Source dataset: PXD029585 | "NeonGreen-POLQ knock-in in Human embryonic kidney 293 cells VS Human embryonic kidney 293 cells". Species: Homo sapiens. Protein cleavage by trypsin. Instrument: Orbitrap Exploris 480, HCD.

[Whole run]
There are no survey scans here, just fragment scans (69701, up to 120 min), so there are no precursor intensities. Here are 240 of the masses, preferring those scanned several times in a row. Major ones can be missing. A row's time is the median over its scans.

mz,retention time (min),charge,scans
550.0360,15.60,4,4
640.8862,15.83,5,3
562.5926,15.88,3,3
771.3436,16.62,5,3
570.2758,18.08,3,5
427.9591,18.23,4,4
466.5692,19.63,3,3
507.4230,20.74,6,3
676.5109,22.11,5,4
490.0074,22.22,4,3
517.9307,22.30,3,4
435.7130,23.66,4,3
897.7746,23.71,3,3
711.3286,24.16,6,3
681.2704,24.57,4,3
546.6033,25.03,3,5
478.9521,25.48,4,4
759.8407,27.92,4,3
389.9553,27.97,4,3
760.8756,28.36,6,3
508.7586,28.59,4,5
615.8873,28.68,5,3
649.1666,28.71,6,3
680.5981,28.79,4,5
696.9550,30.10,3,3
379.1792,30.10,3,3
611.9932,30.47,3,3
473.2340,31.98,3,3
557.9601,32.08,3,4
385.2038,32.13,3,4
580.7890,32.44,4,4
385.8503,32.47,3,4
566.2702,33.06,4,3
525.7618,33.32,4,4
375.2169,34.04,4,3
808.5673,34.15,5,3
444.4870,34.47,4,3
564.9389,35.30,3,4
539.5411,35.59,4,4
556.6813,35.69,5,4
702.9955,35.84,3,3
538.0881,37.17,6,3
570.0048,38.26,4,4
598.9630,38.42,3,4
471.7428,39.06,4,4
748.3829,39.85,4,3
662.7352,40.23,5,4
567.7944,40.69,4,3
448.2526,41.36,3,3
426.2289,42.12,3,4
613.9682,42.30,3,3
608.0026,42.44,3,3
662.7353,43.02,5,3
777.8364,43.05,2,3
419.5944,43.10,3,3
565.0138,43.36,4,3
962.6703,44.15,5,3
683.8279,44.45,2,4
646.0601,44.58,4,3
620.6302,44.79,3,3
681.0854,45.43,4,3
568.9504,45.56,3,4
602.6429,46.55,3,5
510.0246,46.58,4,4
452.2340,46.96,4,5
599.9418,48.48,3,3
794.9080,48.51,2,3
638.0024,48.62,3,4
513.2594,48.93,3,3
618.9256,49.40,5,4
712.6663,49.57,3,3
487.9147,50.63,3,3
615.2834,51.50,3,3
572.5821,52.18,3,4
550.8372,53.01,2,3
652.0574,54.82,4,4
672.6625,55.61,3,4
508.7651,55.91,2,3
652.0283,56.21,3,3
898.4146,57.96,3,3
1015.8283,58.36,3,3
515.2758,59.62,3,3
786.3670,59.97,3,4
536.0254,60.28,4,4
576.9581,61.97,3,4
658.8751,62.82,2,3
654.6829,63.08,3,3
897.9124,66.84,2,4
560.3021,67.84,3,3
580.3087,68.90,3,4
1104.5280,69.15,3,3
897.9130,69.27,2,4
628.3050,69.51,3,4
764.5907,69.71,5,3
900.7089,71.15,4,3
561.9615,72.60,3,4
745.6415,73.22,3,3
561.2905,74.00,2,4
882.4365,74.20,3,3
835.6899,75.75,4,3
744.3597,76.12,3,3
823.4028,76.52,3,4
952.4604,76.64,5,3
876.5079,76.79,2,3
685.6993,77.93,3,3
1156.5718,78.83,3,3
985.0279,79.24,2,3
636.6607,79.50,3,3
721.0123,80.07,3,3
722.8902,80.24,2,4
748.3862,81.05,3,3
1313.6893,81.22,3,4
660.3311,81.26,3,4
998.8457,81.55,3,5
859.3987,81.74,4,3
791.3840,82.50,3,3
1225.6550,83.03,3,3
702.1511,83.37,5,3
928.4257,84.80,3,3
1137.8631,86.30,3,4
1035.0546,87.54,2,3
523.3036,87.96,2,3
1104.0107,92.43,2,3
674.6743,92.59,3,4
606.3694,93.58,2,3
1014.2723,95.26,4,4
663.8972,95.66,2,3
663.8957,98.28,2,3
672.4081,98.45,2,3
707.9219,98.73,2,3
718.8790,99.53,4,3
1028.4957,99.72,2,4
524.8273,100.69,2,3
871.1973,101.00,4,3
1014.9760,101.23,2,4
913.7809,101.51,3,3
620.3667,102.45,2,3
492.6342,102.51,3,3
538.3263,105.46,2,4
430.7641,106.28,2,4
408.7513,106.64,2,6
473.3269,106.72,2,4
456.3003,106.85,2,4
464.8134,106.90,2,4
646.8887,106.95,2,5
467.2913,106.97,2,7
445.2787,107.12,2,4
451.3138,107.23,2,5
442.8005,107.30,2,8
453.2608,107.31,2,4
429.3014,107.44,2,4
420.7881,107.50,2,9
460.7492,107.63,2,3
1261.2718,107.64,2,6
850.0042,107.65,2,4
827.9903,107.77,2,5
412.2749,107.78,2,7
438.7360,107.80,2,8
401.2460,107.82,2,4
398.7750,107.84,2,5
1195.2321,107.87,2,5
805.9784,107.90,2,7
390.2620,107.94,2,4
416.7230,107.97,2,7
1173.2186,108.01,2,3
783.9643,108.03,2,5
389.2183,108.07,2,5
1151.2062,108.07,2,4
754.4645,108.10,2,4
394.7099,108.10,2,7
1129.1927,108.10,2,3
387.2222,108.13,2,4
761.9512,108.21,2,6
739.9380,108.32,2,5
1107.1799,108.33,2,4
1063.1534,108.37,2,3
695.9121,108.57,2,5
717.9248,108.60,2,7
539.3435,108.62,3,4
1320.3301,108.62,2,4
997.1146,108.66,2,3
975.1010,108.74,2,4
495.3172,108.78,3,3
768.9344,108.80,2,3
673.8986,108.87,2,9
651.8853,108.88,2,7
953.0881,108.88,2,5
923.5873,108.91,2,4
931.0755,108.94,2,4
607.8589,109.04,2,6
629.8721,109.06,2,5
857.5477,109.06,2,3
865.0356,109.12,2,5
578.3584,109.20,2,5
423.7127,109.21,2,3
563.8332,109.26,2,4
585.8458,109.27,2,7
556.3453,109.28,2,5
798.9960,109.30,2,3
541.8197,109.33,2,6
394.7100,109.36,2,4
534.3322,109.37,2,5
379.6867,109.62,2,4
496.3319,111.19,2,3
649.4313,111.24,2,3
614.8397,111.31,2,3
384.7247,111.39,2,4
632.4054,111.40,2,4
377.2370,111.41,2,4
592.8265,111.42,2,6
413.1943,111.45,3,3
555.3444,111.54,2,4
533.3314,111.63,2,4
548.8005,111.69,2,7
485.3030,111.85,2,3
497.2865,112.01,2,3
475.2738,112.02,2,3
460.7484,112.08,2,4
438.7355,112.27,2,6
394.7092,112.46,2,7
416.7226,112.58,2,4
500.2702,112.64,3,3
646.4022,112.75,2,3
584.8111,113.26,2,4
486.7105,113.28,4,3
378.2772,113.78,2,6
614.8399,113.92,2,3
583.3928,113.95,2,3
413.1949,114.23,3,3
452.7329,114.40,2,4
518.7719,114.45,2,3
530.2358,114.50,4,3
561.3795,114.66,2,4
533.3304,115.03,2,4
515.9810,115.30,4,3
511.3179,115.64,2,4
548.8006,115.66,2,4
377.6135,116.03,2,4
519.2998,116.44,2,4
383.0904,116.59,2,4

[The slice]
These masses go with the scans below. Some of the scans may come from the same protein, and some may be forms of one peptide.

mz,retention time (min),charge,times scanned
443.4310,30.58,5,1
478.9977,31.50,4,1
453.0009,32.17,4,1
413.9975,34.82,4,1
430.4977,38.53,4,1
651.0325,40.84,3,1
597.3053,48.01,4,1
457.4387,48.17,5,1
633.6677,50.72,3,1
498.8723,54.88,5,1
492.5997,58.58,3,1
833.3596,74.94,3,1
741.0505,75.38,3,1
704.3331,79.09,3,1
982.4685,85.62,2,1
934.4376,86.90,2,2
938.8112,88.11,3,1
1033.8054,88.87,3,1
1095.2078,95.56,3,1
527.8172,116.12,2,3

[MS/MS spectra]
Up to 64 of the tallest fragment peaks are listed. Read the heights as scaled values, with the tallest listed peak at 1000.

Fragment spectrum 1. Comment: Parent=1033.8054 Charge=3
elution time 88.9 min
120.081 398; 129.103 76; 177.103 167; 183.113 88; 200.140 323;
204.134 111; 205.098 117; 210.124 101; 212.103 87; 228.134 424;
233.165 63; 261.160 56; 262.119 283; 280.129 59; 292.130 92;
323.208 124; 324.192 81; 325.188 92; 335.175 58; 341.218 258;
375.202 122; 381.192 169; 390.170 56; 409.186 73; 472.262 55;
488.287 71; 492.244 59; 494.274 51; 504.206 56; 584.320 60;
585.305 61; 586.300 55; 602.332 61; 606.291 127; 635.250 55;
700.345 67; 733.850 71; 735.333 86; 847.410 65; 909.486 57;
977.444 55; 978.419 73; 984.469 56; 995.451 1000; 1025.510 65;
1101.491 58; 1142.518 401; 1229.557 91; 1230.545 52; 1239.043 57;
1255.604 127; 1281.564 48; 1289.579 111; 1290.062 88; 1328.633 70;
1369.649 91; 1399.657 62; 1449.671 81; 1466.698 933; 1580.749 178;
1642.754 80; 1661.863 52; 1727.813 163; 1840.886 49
Matches:
- GFGFITFEDEQSVDQAVNMHFHDIMGK | 99%
Protein: DAZ-associated protein 1 (DAZAP1, Q96EP5)
Peak annotations: 204.134 is y2; 335.175 is y3; 700.345 is y6; 847.410 is y7; 984.469 is y8; 1229.557 is y10; 1328.633 is y11; 1399.657 is y12; 1642.754 is y14; 1239.043 is y21^2+; 1289.579 is y22^2+; 205.098 is b2; 262.119 is b3; 409.186 is b4; 129.103 is y1-18; 1230.545 is y21-17^2+; 177.103 is a2; 381.192 is a4; 120.081 is immonium F

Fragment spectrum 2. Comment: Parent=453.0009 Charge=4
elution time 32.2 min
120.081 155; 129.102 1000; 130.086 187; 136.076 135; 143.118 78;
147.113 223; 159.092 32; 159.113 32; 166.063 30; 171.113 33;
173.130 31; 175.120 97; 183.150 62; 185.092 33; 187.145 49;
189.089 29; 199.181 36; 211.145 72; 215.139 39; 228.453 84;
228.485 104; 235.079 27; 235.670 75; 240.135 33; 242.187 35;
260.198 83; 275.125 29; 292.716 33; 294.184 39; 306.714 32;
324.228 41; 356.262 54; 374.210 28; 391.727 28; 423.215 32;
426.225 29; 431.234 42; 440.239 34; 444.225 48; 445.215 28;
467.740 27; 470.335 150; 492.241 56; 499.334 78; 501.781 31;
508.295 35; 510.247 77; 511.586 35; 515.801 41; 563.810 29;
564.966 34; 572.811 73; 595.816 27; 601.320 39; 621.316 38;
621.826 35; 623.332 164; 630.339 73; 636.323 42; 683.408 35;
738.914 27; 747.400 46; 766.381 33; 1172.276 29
Matches:
- M[+15.9949]SSFKEEKDIKPIIK | 90%
Protein: Scaffold attachment factor B2 (SAFB2, Q14151)
Peak annotations: 147.113 is y1; 260.198 is y2; 187.145 is y3^2+; 470.335 is y4; 235.670 is y4^2+; 356.262 is y6^2+; 129.102 is y1-18; 130.086 is y1-17; 242.187 is y2-18; 324.228 is internal PII; 120.081 is immonium F

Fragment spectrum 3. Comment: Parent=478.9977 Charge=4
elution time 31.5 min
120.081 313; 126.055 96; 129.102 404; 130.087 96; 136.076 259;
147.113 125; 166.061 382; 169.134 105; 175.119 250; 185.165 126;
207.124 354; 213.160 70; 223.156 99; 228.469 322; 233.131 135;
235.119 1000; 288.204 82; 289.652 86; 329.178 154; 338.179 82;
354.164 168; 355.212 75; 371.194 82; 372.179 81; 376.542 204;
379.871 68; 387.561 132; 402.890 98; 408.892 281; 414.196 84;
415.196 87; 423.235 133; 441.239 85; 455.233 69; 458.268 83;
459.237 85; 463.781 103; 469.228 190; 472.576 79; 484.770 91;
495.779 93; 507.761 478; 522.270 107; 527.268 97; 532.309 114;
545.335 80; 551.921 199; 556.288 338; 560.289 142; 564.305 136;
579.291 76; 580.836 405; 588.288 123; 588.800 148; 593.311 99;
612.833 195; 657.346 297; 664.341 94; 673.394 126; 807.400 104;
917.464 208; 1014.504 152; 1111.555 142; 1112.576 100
Matches:
- VPHPHPHPPPYPHFTR | 99%
Protein: Scaffold attachment factor B2 (SAFB2, Q14151)
Peak annotations: 175.119 is y1; 423.235 is y3; 560.289 is y4; 657.346 is y5; 329.178 is y5^2+; 917.464 is y7; 459.237 is y7^2+; 1014.504 is y8; 507.761 is y8^2+; 1111.555 is y9; 556.288 is y9^2+; 371.194 is y9^3+; 527.268 is y13^3+; 664.341 is y11-18^2+; 169.134 is a2; 372.179 is internal HPH; 469.228 is internal PHPH; 120.081 is immonium F; 136.076 is immonium Y

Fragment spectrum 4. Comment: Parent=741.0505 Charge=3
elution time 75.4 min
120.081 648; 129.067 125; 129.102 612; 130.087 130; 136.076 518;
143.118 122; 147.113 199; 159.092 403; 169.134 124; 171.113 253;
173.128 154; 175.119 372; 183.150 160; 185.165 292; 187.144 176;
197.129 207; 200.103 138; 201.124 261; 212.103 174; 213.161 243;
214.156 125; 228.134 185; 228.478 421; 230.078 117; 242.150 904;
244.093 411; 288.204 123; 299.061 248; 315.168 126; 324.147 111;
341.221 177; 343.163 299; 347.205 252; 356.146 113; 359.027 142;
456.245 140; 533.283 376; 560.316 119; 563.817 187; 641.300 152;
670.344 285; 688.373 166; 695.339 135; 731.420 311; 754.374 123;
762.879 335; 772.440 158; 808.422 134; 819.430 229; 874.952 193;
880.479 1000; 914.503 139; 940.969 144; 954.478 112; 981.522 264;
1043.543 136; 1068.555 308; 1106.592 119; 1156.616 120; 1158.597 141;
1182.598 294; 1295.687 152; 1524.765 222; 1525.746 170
Matches:
- GAIVDQLGGDLNSTPLHWATR | 99%
Protein: Palmitoyltransferase ZDHHC17 (ZDHHC17, Q8IUH5)
Peak annotations: 175.119 is y1; 347.205 is y3; 533.283 is y4; 670.344 is y5; 880.479 is y7; 981.522 is y8; 1068.555 is y9; 1182.598 is y10; 1295.687 is y11; 1524.765 is y14; 762.879 is y14^2+; 819.430 is y15^2+; 940.969 is y17^2+; 129.067 is b2; 242.150 is b3; 341.221 is b4; 456.245 is b5; 754.374 is y14-17^2+; 874.952 is y16-17^2+; 214.156 is a3; 143.118 is internal LG-28; 171.113 is internal LG; 185.165 is internal IV-28; 213.161 is internal IV; 228.134 is internal LN; 230.078 is internal GGD; 244.093 is internal DQ; 315.168 is internal LNS; 324.147 is internal HW; 343.163 is internal VDQ; 159.092 is immonium W

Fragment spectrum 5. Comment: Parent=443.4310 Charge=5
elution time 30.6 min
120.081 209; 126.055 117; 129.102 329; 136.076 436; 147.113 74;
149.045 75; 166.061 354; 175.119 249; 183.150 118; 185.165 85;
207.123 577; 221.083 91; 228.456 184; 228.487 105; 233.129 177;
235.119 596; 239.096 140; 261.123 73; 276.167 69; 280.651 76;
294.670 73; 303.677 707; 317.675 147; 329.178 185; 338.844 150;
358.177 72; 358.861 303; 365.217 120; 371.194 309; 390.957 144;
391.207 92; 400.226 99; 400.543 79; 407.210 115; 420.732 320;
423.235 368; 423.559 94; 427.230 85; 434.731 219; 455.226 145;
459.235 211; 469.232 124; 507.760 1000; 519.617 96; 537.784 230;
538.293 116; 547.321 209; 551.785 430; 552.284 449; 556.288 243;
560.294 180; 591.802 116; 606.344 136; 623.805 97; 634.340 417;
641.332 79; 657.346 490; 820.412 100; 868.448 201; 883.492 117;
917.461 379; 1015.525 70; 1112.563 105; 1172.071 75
Relative to scan 3, this peptide measures about 300.16 Da heavier. Shared peaks include scan 3's y4, y5, y5^2+, y7, y7^2+, y8^2+, y9^2+ and y9^3+.
Matches:
- GSRVPHPHPHPPPYPHFTR | 99%
Protein: Scaffold attachment factor B2 (SAFB2, Q14151)
Peak annotations: 175.119 is y1; 276.167 is y2; 423.235 is y3; 560.294 is y4; 280.651 is y4^2+; 657.346 is y5; 329.178 is y5^2+; 820.412 is y6; 917.461 is y7; 459.235 is y7^2+; 507.760 is y8^2+; 338.844 is y8^3+; 556.288 is y9^2+; 371.194 is y9^3+; 400.226 is b4; 634.340 is b6; 317.675 is b6^2+; 868.448 is b8; 434.731 is b8^2+; 551.785 is b10^2+; 400.543 is b11^3+; 591.802 is b11-17^2+; 606.344 is a6; 207.123 is internal PH-28; 233.129 is internal PY-28; 235.119 is internal PH; 261.123 is internal PY; 358.177 is internal PPY; 455.226 is internal PPPY; 469.232 is internal PHPH; 552.284 is internal PPPYP; 120.081 is immonium F; 136.076 is immonium Y

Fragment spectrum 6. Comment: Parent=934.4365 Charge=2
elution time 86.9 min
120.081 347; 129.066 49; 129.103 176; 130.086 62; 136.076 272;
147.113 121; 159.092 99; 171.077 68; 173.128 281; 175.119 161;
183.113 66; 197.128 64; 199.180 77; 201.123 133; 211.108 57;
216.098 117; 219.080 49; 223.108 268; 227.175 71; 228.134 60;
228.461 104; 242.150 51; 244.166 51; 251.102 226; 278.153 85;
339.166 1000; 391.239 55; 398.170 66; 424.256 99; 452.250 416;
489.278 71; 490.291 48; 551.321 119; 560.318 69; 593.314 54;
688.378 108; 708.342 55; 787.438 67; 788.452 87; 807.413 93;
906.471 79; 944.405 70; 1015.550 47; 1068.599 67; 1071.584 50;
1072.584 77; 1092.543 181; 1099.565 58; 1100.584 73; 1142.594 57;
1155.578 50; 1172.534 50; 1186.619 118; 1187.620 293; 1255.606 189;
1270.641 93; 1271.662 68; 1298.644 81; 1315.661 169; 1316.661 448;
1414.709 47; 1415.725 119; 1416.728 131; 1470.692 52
Matches:
- SYFSQYGEVVDCVIMK | 99%
Protein: DAZ-associated protein 1 (DAZAP1, Q96EP5)
Peak annotations: 147.113 is y1; 278.153 is y2; 391.239 is y3; 593.314 is y5; 708.342 is y6; 807.413 is y7; 906.471 is y8; 1092.543 is y10; 1255.606 is y11; 1470.692 is y13; 251.102 is b2; 398.170 is b3; 129.103 is y1-18; 130.086 is y1-17; 223.108 is a2; 120.081 is immonium F; 136.076 is immonium Y

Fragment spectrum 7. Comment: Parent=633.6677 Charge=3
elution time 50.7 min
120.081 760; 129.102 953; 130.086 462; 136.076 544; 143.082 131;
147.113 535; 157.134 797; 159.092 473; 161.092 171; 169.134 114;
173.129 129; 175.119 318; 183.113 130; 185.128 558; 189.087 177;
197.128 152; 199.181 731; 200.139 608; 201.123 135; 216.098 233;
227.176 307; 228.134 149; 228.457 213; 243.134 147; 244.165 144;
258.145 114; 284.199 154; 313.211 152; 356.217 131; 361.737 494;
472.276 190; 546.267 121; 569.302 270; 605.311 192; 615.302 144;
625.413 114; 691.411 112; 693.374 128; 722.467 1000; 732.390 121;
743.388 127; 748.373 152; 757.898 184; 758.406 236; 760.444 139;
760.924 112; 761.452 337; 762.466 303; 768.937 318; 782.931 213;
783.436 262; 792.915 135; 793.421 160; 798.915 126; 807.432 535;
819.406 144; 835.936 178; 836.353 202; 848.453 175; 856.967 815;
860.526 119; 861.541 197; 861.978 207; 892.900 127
Matches:
- LLELFEDDSDPPPKKR | 90%
Protein: Origin recognition complex subunit 1 (ORC1, Q13415)
Peak annotations: 175.119 is y1; 625.413 is y5; 313.211 is y5^2+; 722.467 is y6; 361.737 is y6^2+; 227.176 is b2; 356.217 is b3; 199.181 is a2; 120.081 is immonium F

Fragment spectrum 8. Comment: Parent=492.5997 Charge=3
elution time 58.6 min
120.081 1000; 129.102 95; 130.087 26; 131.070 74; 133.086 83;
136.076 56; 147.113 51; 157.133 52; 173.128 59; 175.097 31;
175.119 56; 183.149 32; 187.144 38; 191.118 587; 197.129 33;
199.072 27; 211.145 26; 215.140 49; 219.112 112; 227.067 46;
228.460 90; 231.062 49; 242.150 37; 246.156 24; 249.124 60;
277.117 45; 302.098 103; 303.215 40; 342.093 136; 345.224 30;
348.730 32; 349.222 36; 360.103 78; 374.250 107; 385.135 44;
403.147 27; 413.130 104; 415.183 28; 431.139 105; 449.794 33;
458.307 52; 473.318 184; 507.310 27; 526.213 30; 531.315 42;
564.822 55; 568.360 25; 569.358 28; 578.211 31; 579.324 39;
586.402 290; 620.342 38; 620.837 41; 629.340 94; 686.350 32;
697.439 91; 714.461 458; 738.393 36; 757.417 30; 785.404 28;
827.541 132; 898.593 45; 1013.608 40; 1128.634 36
Matches:
- AFEDDAIQLVARK | 99%
Protein: Origin recognition complex subunit 1 (ORC1, Q13415)
Peak annotations: 147.113 is y1; 303.215 is y2; 374.250 is y3; 473.318 is y4; 586.402 is y5; 714.461 is y6; 827.541 is y7; 449.794 is y8^2+; 1013.608 is y9; 507.310 is y9^2+; 1128.634 is y10; 564.822 is y10^2+; 629.340 is y11^2+; 219.112 is b2; 578.211 is b5; 129.102 is y1-18; 130.087 is y1-17; 697.439 is y6-17; 349.222 is y6-17^2+; 620.342 is y11-18^2+; 191.118 is a2; 738.393 is prec^2+; 231.062 is internal DD; 242.150 is internal IQ; 249.124 is internal FE-28; 277.117 is internal FE; 302.098 is internal DDA; 342.093 is internal EDD-18; 360.103 is internal EDD; 415.183 is internal DDAI; 431.139 is internal EDDA; 120.081 is immonium F

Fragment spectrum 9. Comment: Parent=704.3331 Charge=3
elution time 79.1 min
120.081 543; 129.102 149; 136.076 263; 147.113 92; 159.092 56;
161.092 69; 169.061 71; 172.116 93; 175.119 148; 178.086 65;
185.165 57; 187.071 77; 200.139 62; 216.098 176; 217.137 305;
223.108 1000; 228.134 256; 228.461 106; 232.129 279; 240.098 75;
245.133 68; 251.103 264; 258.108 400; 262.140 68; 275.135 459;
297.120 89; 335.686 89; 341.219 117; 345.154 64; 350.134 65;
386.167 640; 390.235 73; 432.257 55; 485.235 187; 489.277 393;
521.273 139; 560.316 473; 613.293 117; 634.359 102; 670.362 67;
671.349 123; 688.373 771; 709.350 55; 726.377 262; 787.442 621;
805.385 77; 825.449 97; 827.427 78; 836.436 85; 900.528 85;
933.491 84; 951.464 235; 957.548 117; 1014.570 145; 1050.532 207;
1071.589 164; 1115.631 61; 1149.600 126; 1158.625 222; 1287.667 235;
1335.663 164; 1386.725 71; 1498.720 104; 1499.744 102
Compared with scan 6, the neutral mass is about 243.12 Da heavier. Recurring here: scan 6's b2 and y1. Moved by the same mass: that scan's y2 to 521.273 (y4 here), y3 to 634.359 (y5 here), y5 to 836.436 (y7 here), y6 to 951.464 (y8 here), y7 to 1050.532 (y9 here).
Matches:
- SYFSQYGEVVDCVIMKDK | 99%
Protein: DAZ-associated protein 1 (DAZAP1, Q96EP5)
Peak annotations: 147.113 is y1; 262.140 is y2; 390.235 is y3; 521.273 is y4; 634.359 is y5; 836.436 is y7; 951.464 is y8; 1050.532 is y9; 1149.600 is y10; 1335.663 is y12; 1498.720 is y13; 251.103 is b2; 129.102 is y1-18; 805.385 is y14-17^2+; 223.108 is a2; 350.134 is internal YGE; 120.081 is immonium F; 136.076 is immonium Y

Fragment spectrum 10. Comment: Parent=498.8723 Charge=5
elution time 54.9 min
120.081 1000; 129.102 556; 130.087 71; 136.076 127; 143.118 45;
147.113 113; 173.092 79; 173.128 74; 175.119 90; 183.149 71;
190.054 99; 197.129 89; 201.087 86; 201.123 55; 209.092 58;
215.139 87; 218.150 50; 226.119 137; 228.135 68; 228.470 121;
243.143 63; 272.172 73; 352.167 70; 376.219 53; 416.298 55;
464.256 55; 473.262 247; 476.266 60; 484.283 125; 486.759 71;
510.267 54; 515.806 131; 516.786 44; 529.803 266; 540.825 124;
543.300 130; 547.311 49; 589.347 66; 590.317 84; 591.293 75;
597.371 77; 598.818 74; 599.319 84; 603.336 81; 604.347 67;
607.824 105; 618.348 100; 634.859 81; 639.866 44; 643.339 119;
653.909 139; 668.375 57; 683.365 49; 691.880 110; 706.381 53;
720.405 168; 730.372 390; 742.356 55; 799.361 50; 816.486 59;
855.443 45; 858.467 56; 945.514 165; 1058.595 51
Matches:
- KFRPLSSELFAELNKPQESAAK | 99%
Protein: Origin recognition complex subunit 1 (ORC1, Q13415)
Peak annotations: 147.113 is y1; 218.150 is y2; 376.219 is y4; 730.372 is y7; 858.467 is y8; 486.759 is y9^2+; 543.300 is y10^2+; 607.824 is y11^2+; 643.339 is y12^2+; 945.514 is b8; 473.262 is b8^2+; 1058.595 is b9; 529.803 is b9^2+; 603.336 is b10^2+; 129.102 is y1-18; 130.087 is y1-17; 201.123 is y2-17; 598.818 is y11-18^2+; 464.256 is b8-18^2+; 173.092 is internal AE-28; 201.087 is internal AE; 226.119 is internal PQ; 228.135 is internal LN; 243.143 is internal NK; 120.081 is immonium F; 599.319 is y11-18^2+ isotope

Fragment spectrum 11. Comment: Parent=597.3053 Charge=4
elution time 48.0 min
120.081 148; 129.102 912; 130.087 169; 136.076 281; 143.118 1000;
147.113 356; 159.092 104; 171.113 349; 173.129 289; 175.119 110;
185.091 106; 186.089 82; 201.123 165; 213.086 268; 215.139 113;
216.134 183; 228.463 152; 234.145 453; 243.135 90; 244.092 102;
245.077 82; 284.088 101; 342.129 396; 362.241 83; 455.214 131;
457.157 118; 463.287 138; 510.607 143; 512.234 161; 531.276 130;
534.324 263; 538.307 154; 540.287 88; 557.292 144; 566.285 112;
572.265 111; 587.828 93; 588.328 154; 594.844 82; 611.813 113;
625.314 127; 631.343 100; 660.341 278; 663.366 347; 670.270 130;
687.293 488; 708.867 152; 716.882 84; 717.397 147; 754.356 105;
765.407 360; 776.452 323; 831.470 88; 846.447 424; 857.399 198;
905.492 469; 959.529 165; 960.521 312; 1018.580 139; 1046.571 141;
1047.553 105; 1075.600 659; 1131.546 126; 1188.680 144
Matches:
- AVKEEGQDPDEIGIELEATSKK | 99%
Protein: Scaffold attachment factor B2 (SAFB2, Q14151)
Peak annotations: 147.113 is y1; 362.241 is y3; 463.287 is y4; 534.324 is y5; 663.366 is y6; 776.452 is y7; 905.492 is y8; 1018.580 is y9; 1075.600 is y10; 538.307 is y10^2+; 1188.680 is y11; 594.844 is y11^2+; 716.882 is y13^2+; 765.407 is y14^2+; 510.607 is y14^3+; 171.113 is b2; 557.292 is b5; 857.399 is b8; 129.102 is y1-18; 130.087 is y1-17; 143.118 is a2; 185.091 is internal DP-28; 186.089 is internal GQ; 213.086 is internal DP; 215.139 is internal EI-28; 216.134 is internal SK; 243.135 is internal EI; 244.092 is internal QD; 245.077 is internal DE; 342.129 is internal PDE; 455.214 is internal PDEI; 457.157 is internal DPDE; 512.234 is internal PDEIG

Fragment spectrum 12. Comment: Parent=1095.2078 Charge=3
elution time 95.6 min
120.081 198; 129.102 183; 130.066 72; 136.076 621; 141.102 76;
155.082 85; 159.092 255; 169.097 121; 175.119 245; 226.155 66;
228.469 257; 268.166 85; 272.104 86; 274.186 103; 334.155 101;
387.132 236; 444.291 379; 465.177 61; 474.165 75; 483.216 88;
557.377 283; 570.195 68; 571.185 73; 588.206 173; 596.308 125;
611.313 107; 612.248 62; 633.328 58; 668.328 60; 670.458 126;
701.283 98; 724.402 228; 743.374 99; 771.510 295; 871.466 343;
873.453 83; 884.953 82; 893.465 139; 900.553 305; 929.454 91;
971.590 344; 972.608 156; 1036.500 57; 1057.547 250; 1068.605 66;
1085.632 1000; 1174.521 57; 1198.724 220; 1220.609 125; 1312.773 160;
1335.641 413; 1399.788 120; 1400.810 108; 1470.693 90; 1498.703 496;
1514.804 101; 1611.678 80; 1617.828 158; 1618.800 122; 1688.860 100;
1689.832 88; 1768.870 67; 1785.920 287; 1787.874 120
Matches:
- KPGAQEIFWYDYPACDSNINAETIIGLVR | 99%
Protein: Origin recognition complex subunit 1 (ORC1, Q13415)
Peak annotations: 175.119 is y1; 274.186 is y2; 444.291 is y4; 557.377 is y5; 670.458 is y6; 771.510 is y7; 900.553 is y8; 971.590 is y9; 1085.632 is y10; 1198.724 is y11; 1312.773 is y12; 1399.788 is y13; 1514.804 is y14; 1617.828 is y15; 1688.860 is y16; 1785.920 is y17; 893.465 is y17^2+; 226.155 is b2; 611.313 is b6; 724.402 is b7; 871.466 is b8; 1057.547 is b9; 1220.609 is b10; 1335.641 is b11; 668.328 is b11^2+; 1498.703 is b12; 1068.605 is y10-17; 1768.870 is y17-17; 884.953 is y17-17^2+; 169.097 is b4-17^2+; 155.082 is internal PG; 272.104 is internal PAC; 334.155 is internal FW; 387.132 is internal PACD; 465.177 is internal WYD; 474.165 is internal PACDS; 588.206 is internal PACDSN; 596.308 is internal PGAQEI; 612.248 is internal FWYD; 120.081 is immonium F; 136.076 is immonium Y; 159.092 is immonium W

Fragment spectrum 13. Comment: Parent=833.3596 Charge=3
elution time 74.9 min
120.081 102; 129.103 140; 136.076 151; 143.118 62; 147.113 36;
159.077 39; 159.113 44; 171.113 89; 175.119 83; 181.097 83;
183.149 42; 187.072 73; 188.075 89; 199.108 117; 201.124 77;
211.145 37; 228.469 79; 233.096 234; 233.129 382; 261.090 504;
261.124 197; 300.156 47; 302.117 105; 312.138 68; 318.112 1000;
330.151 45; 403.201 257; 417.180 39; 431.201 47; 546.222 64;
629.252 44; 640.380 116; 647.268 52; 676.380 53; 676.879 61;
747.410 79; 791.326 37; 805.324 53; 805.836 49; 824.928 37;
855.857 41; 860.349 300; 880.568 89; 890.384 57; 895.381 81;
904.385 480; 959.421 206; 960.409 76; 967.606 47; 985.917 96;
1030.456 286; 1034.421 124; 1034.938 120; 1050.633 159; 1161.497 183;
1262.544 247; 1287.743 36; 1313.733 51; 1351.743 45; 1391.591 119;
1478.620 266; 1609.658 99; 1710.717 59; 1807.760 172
Matches:
- MEGLPYPTMSETMAVCS[-18.0106]H[+15.9949]LGSCR | 90%
Protein: Origin recognition complex subunit 1 (ORC1, Q13415)
Peak annotations: 175.119 is y1; 860.349 is y8; 959.421 is y9; 1030.456 is y10; 1161.497 is y11; 1262.544 is y12; 1391.591 is y13; 1478.620 is y14; 1609.658 is y15; 1710.717 is y16; 855.857 is y16^2+; 1807.760 is y17; 904.385 is y17^2+; 985.917 is y18^2+; 261.090 is b2; 318.112 is b3; 431.201 is b4; 895.381 is y17-18^2+; 233.096 is a2; 403.201 is a4; 143.118 is internal GL-28; 159.077 is internal EG-28; 171.113 is internal GL; 181.097 is internal PT-18; 183.149 is internal LP-28; 187.072 is internal EG; 199.108 is internal PT; 211.145 is internal LP; 233.129 is internal PY-28; 261.124 is internal PY; 300.156 is internal EGL; 312.138 is internal PTM-18; 330.151 is internal PTM; 417.180 is internal PTMS; 546.222 is internal PTMSE; 647.268 is internal PTMSET; 136.076 is immonium Y

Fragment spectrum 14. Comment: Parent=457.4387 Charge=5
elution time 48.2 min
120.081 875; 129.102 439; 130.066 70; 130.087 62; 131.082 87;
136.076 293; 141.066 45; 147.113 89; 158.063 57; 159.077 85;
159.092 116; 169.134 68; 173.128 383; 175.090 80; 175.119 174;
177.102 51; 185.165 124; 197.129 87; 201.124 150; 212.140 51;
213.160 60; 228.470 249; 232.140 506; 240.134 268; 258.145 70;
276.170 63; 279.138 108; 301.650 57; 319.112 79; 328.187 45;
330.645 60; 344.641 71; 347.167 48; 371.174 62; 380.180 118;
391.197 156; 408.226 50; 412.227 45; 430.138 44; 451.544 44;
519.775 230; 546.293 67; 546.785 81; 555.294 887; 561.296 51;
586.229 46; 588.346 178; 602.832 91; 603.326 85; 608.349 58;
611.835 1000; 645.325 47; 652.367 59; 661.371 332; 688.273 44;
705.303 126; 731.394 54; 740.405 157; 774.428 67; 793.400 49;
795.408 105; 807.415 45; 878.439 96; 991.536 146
Matches:
- FKDPNCVGTVLASRPHTLDGR | 99%
Protein: DAZ-associated protein 1 (DAZAP1, Q96EP5)
Peak annotations: 175.119 is y1; 232.140 is y2; 347.167 is y3; 561.296 is y5; 795.408 is y7; 519.775 is y9^2+; 555.294 is y10^2+; 611.835 is y11^2+; 408.226 is y11^3+; 661.371 is y12^2+; 740.405 is y14^2+; 276.170 is b2; 391.197 is b3; 301.650 is b5^2+; 705.303 is b6; 546.293 is y10-18^2+; 546.785 is y10-17^2+; 602.832 is y11-18^2+; 603.326 is y11-17^2+; 652.367 is y12-18^2+; 731.394 is y14-18^2+; 688.273 is b6-17; 344.641 is b6-17^2+; 131.082 is internal GT-28; 141.066 is internal GT-18; 159.077 is internal GT; 173.128 is internal TV-28; 185.165 is internal VL-28; 201.124 is internal TV; 213.160 is internal VL; 240.134 is internal VGT-18; 258.145 is internal VGT; 412.227 is internal ASRP; 430.138 is internal DPNC; 120.081 is immonium F

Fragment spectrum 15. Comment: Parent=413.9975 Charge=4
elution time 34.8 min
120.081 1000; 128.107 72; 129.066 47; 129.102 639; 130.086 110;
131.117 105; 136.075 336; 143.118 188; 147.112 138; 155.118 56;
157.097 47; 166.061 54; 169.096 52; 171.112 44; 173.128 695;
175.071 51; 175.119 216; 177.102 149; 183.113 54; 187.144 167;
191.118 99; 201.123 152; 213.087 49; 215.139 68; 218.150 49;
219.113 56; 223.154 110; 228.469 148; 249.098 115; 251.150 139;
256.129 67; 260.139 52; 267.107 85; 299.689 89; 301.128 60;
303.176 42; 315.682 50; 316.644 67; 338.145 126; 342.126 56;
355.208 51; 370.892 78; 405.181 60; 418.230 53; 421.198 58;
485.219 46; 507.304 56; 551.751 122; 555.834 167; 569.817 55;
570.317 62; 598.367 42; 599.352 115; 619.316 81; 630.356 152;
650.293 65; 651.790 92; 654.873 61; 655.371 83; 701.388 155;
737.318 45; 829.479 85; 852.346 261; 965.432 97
Matches:
- LQTLSPALKAPEKTR | 90%
Protein: Origin recognition complex subunit 1 (ORC1, Q13415)
Peak annotations: 175.119 is y1; 630.356 is y5; 315.682 is y5^2+; 701.388 is y6; 829.479 is y7; 507.304 is y9^2+; 555.834 is y10^2+; 370.892 is y10^3+; 599.352 is y11^2+

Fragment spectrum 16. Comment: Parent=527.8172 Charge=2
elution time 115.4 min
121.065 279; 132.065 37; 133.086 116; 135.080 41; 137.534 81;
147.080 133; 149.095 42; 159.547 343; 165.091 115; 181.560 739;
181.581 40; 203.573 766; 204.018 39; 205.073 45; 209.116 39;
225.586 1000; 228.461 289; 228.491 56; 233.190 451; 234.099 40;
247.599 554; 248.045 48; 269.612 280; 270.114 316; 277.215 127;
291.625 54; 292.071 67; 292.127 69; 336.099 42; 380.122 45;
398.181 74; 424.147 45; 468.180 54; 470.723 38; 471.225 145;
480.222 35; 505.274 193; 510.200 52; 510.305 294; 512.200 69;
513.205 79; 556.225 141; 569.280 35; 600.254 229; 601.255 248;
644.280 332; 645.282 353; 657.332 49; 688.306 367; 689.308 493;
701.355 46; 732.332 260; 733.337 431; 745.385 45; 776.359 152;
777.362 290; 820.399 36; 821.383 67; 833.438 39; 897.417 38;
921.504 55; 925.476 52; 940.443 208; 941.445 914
Matches: no confident match

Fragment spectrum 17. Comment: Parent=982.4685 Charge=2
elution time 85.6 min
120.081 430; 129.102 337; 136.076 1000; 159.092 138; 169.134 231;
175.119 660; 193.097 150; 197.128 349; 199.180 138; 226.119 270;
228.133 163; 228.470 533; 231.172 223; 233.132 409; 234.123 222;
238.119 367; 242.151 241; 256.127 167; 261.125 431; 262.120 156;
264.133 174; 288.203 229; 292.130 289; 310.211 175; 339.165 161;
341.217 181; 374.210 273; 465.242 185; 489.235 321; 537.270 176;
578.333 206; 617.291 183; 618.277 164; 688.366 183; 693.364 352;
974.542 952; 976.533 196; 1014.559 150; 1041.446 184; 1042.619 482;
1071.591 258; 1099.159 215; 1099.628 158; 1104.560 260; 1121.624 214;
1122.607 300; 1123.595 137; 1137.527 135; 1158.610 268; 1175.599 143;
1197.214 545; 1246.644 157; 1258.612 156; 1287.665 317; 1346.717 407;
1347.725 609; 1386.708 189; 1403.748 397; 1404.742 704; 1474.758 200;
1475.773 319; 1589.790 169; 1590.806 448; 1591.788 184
Matches:
- QYTIEYDQISGSGYQLV | 60%
Protein: Palmitoyltransferase ZDHHC17 (ZDHHC17, Q8IUH5), if the peptide is right
Peak annotations: 231.172 is y2; 292.130 is b2; 1041.446 is b8; 341.217 is y3-18; 489.235 is b4-17; 617.291 is b5-18; 618.277 is b5-17; 1137.527 is b9-17; 264.133 is a2; 136.076 is immonium Y

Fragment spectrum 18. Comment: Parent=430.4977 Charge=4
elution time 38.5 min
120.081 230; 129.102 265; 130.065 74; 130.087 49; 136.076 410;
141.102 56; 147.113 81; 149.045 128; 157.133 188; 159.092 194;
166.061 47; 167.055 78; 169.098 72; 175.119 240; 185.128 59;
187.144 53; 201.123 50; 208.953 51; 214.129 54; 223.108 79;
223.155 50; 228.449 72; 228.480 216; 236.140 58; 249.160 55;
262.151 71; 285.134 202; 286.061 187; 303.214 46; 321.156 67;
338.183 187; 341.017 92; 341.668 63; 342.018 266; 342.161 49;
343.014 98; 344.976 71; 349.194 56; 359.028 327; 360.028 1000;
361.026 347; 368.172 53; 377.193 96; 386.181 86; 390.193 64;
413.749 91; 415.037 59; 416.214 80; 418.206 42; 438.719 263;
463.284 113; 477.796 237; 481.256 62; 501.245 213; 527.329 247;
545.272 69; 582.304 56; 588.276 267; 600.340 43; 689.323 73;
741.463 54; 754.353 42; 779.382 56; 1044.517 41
Matches:
- KTYSWVGRPLLDRK | 90%
Protein: Origin recognition complex subunit 1 (ORC1, Q13415)
Peak annotations: 147.113 is y1; 303.214 is y2; 741.463 is y6; 477.796 is y8^2+; 527.329 is y9^2+; 129.102 is y1-18; 130.087 is y1-17; 136.076 is immonium Y; 159.092 is immonium W
Likely interfering peptide: FHTITTSYYR, 3+, precursor 430.22. Ions: 175.119 is y1; 285.134 is b2; 338.183 is y2; 386.181 is b3; 501.245 is y3; 588.276 is y4; 689.323 is y5

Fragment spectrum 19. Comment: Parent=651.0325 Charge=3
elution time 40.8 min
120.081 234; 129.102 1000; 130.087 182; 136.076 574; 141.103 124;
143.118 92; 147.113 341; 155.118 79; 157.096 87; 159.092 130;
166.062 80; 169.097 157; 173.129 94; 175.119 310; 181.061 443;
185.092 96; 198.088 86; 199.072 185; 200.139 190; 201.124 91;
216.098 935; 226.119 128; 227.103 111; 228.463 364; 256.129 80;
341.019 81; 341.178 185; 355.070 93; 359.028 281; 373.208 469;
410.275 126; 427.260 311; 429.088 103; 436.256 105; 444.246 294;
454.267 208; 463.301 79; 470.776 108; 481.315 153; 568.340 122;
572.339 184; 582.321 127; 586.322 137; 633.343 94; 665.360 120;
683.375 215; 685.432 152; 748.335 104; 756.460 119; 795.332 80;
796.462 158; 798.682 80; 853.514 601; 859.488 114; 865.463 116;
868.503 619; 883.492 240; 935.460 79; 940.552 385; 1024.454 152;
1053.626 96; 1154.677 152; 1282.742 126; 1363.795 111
Matches:
- SQPDKLQTLSPALKAPEK | 99%
Protein: Origin recognition complex subunit 1 (ORC1, Q13415)
Peak annotations: 147.113 is y1; 373.208 is y3; 444.246 is y4; 572.339 is y5; 685.432 is y6; 756.460 is y7; 853.514 is y8; 427.260 is y8^2+; 940.552 is y9; 470.776 is y9^2+; 1053.626 is y10; 1154.677 is y11; 1282.742 is y12; 868.503 is y16^2+; 216.098 is b2; 129.102 is y1-18; 130.087 is y1-17; 859.488 is y16-18^2+; 198.088 is b2-18; 199.072 is b2-17; 141.103 is internal PA-28; 157.096 is internal SP-28; 169.097 is internal PA; 173.129 is internal LS-28; 185.092 is internal SP; 200.139 is internal KA; 201.124 is internal LS; 226.119 is internal QP; 227.103 is internal PE; 256.129 is internal SPA; 410.275 is internal PALK; 454.267 is internal PDKL; 481.315 is internal PALKA; 582.321 is internal PDKLQ; 683.375 is internal PDKLQT

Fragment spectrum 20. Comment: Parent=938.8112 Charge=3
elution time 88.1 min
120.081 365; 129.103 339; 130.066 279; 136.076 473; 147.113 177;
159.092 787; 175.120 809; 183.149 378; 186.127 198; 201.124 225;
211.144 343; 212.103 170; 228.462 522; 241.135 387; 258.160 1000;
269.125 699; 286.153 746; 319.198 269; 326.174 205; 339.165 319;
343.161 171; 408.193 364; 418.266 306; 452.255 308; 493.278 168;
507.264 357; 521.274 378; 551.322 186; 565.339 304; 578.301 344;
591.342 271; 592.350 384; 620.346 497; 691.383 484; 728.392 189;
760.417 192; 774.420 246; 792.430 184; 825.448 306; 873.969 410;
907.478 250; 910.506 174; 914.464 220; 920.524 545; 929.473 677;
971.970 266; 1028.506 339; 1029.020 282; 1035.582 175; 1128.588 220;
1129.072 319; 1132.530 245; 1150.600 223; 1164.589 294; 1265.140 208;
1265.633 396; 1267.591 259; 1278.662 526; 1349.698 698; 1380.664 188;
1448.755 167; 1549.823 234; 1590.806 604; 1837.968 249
Matches:
- WVTTASLLDYDTVAGADKFGNICVVR | 99%
Protein: Splicing factor 3B subunit 3 (SF3B3, Q15393)
Peak annotations: 175.120 is y1; 760.417 is y7; 907.478 is y8; 1035.582 is y9; 1278.662 is y12; 1349.698 is y13; 1448.755 is y14; 1549.823 is y15; 914.464 is y17^2+; 971.970 is y18^2+; 1028.506 is y19^2+; 1128.588 is y21^2+; 1265.140 is y24^2+; 286.153 is b2; 1150.600 is b10; 258.160 is a2; 120.081 is immonium F; 136.076 is immonium Y; 159.092 is immonium W; 1265.633 is y24^2+ isotope

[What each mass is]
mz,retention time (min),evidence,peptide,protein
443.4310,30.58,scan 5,GSRVPHPHPHPPPYPHFTR,SAFB2
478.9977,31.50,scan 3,VPHPHPHPPPYPHFTR,SAFB2
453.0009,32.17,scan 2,M[+15.9949]SSFKEEKDIKPIIK,SAFB2
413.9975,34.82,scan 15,LQTLSPALKAPEKTR,ORC1
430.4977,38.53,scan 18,KTYSWVGRPLLDRK,ORC1
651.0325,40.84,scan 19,SQPDKLQTLSPALKAPEK,ORC1
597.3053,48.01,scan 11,AVKEEGQDPDEIGIELEATSKK,SAFB2
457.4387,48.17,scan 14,FKDPNCVGTVLASRPHTLDGR,DAZAP1
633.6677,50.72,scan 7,LLELFEDDSDPPPKKR,ORC1
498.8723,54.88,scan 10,KFRPLSSELFAELNKPQESAAK,ORC1
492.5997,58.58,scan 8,AFEDDAIQLVARK,ORC1
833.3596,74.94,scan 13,MEGLPYPTMSETMAVCS[-18.0106]H[+15.9949]LGSCR,ORC1
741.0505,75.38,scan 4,GAIVDQLGGDLNSTPLHWATR,ZDHHC17
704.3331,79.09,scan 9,SYFSQYGEVVDCVIMKDK,DAZAP1
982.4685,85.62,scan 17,QYTIEYDQISGSGYQLV (uncertain),"ZDHHC17, if the peptide is right"
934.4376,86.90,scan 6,SYFSQYGEVVDCVIMK,DAZAP1
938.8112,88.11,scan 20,WVTTASLLDYDTVAGADKFGNICVVR,SF3B3
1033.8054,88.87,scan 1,GFGFITFEDEQSVDQAVNMHFHDIMGK,DAZAP1
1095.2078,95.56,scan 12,KPGAQEIFWYDYPACDSNINAETIIGLVR,ORC1
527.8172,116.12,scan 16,unassigned,-

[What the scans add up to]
- Scans 1, 6, 9 and 14: 4 peptides of DAZ-associated protein 1 (DAZAP1, Q96EP5). These scans cover residues 28-45, 58-78 and 155-181 of its 407 residues.
- Scans 2, 3, 5 and 11: 4 peptides of Scaffold attachment factor B2 (SAFB2, Q14151). These scans cover residues 63-84, 381-395 and 933-951 of its 953 residues.
- Scans 7, 8, 10, 12, 13, 15, 18 and 19: 8 peptides of Origin recognition complex subunit 1 (ORC1, Q13415). These scans cover residues 12-25, 68-83, 106-134, 164-185, 278-297, 699-711 and 808-830 of its 861 residues.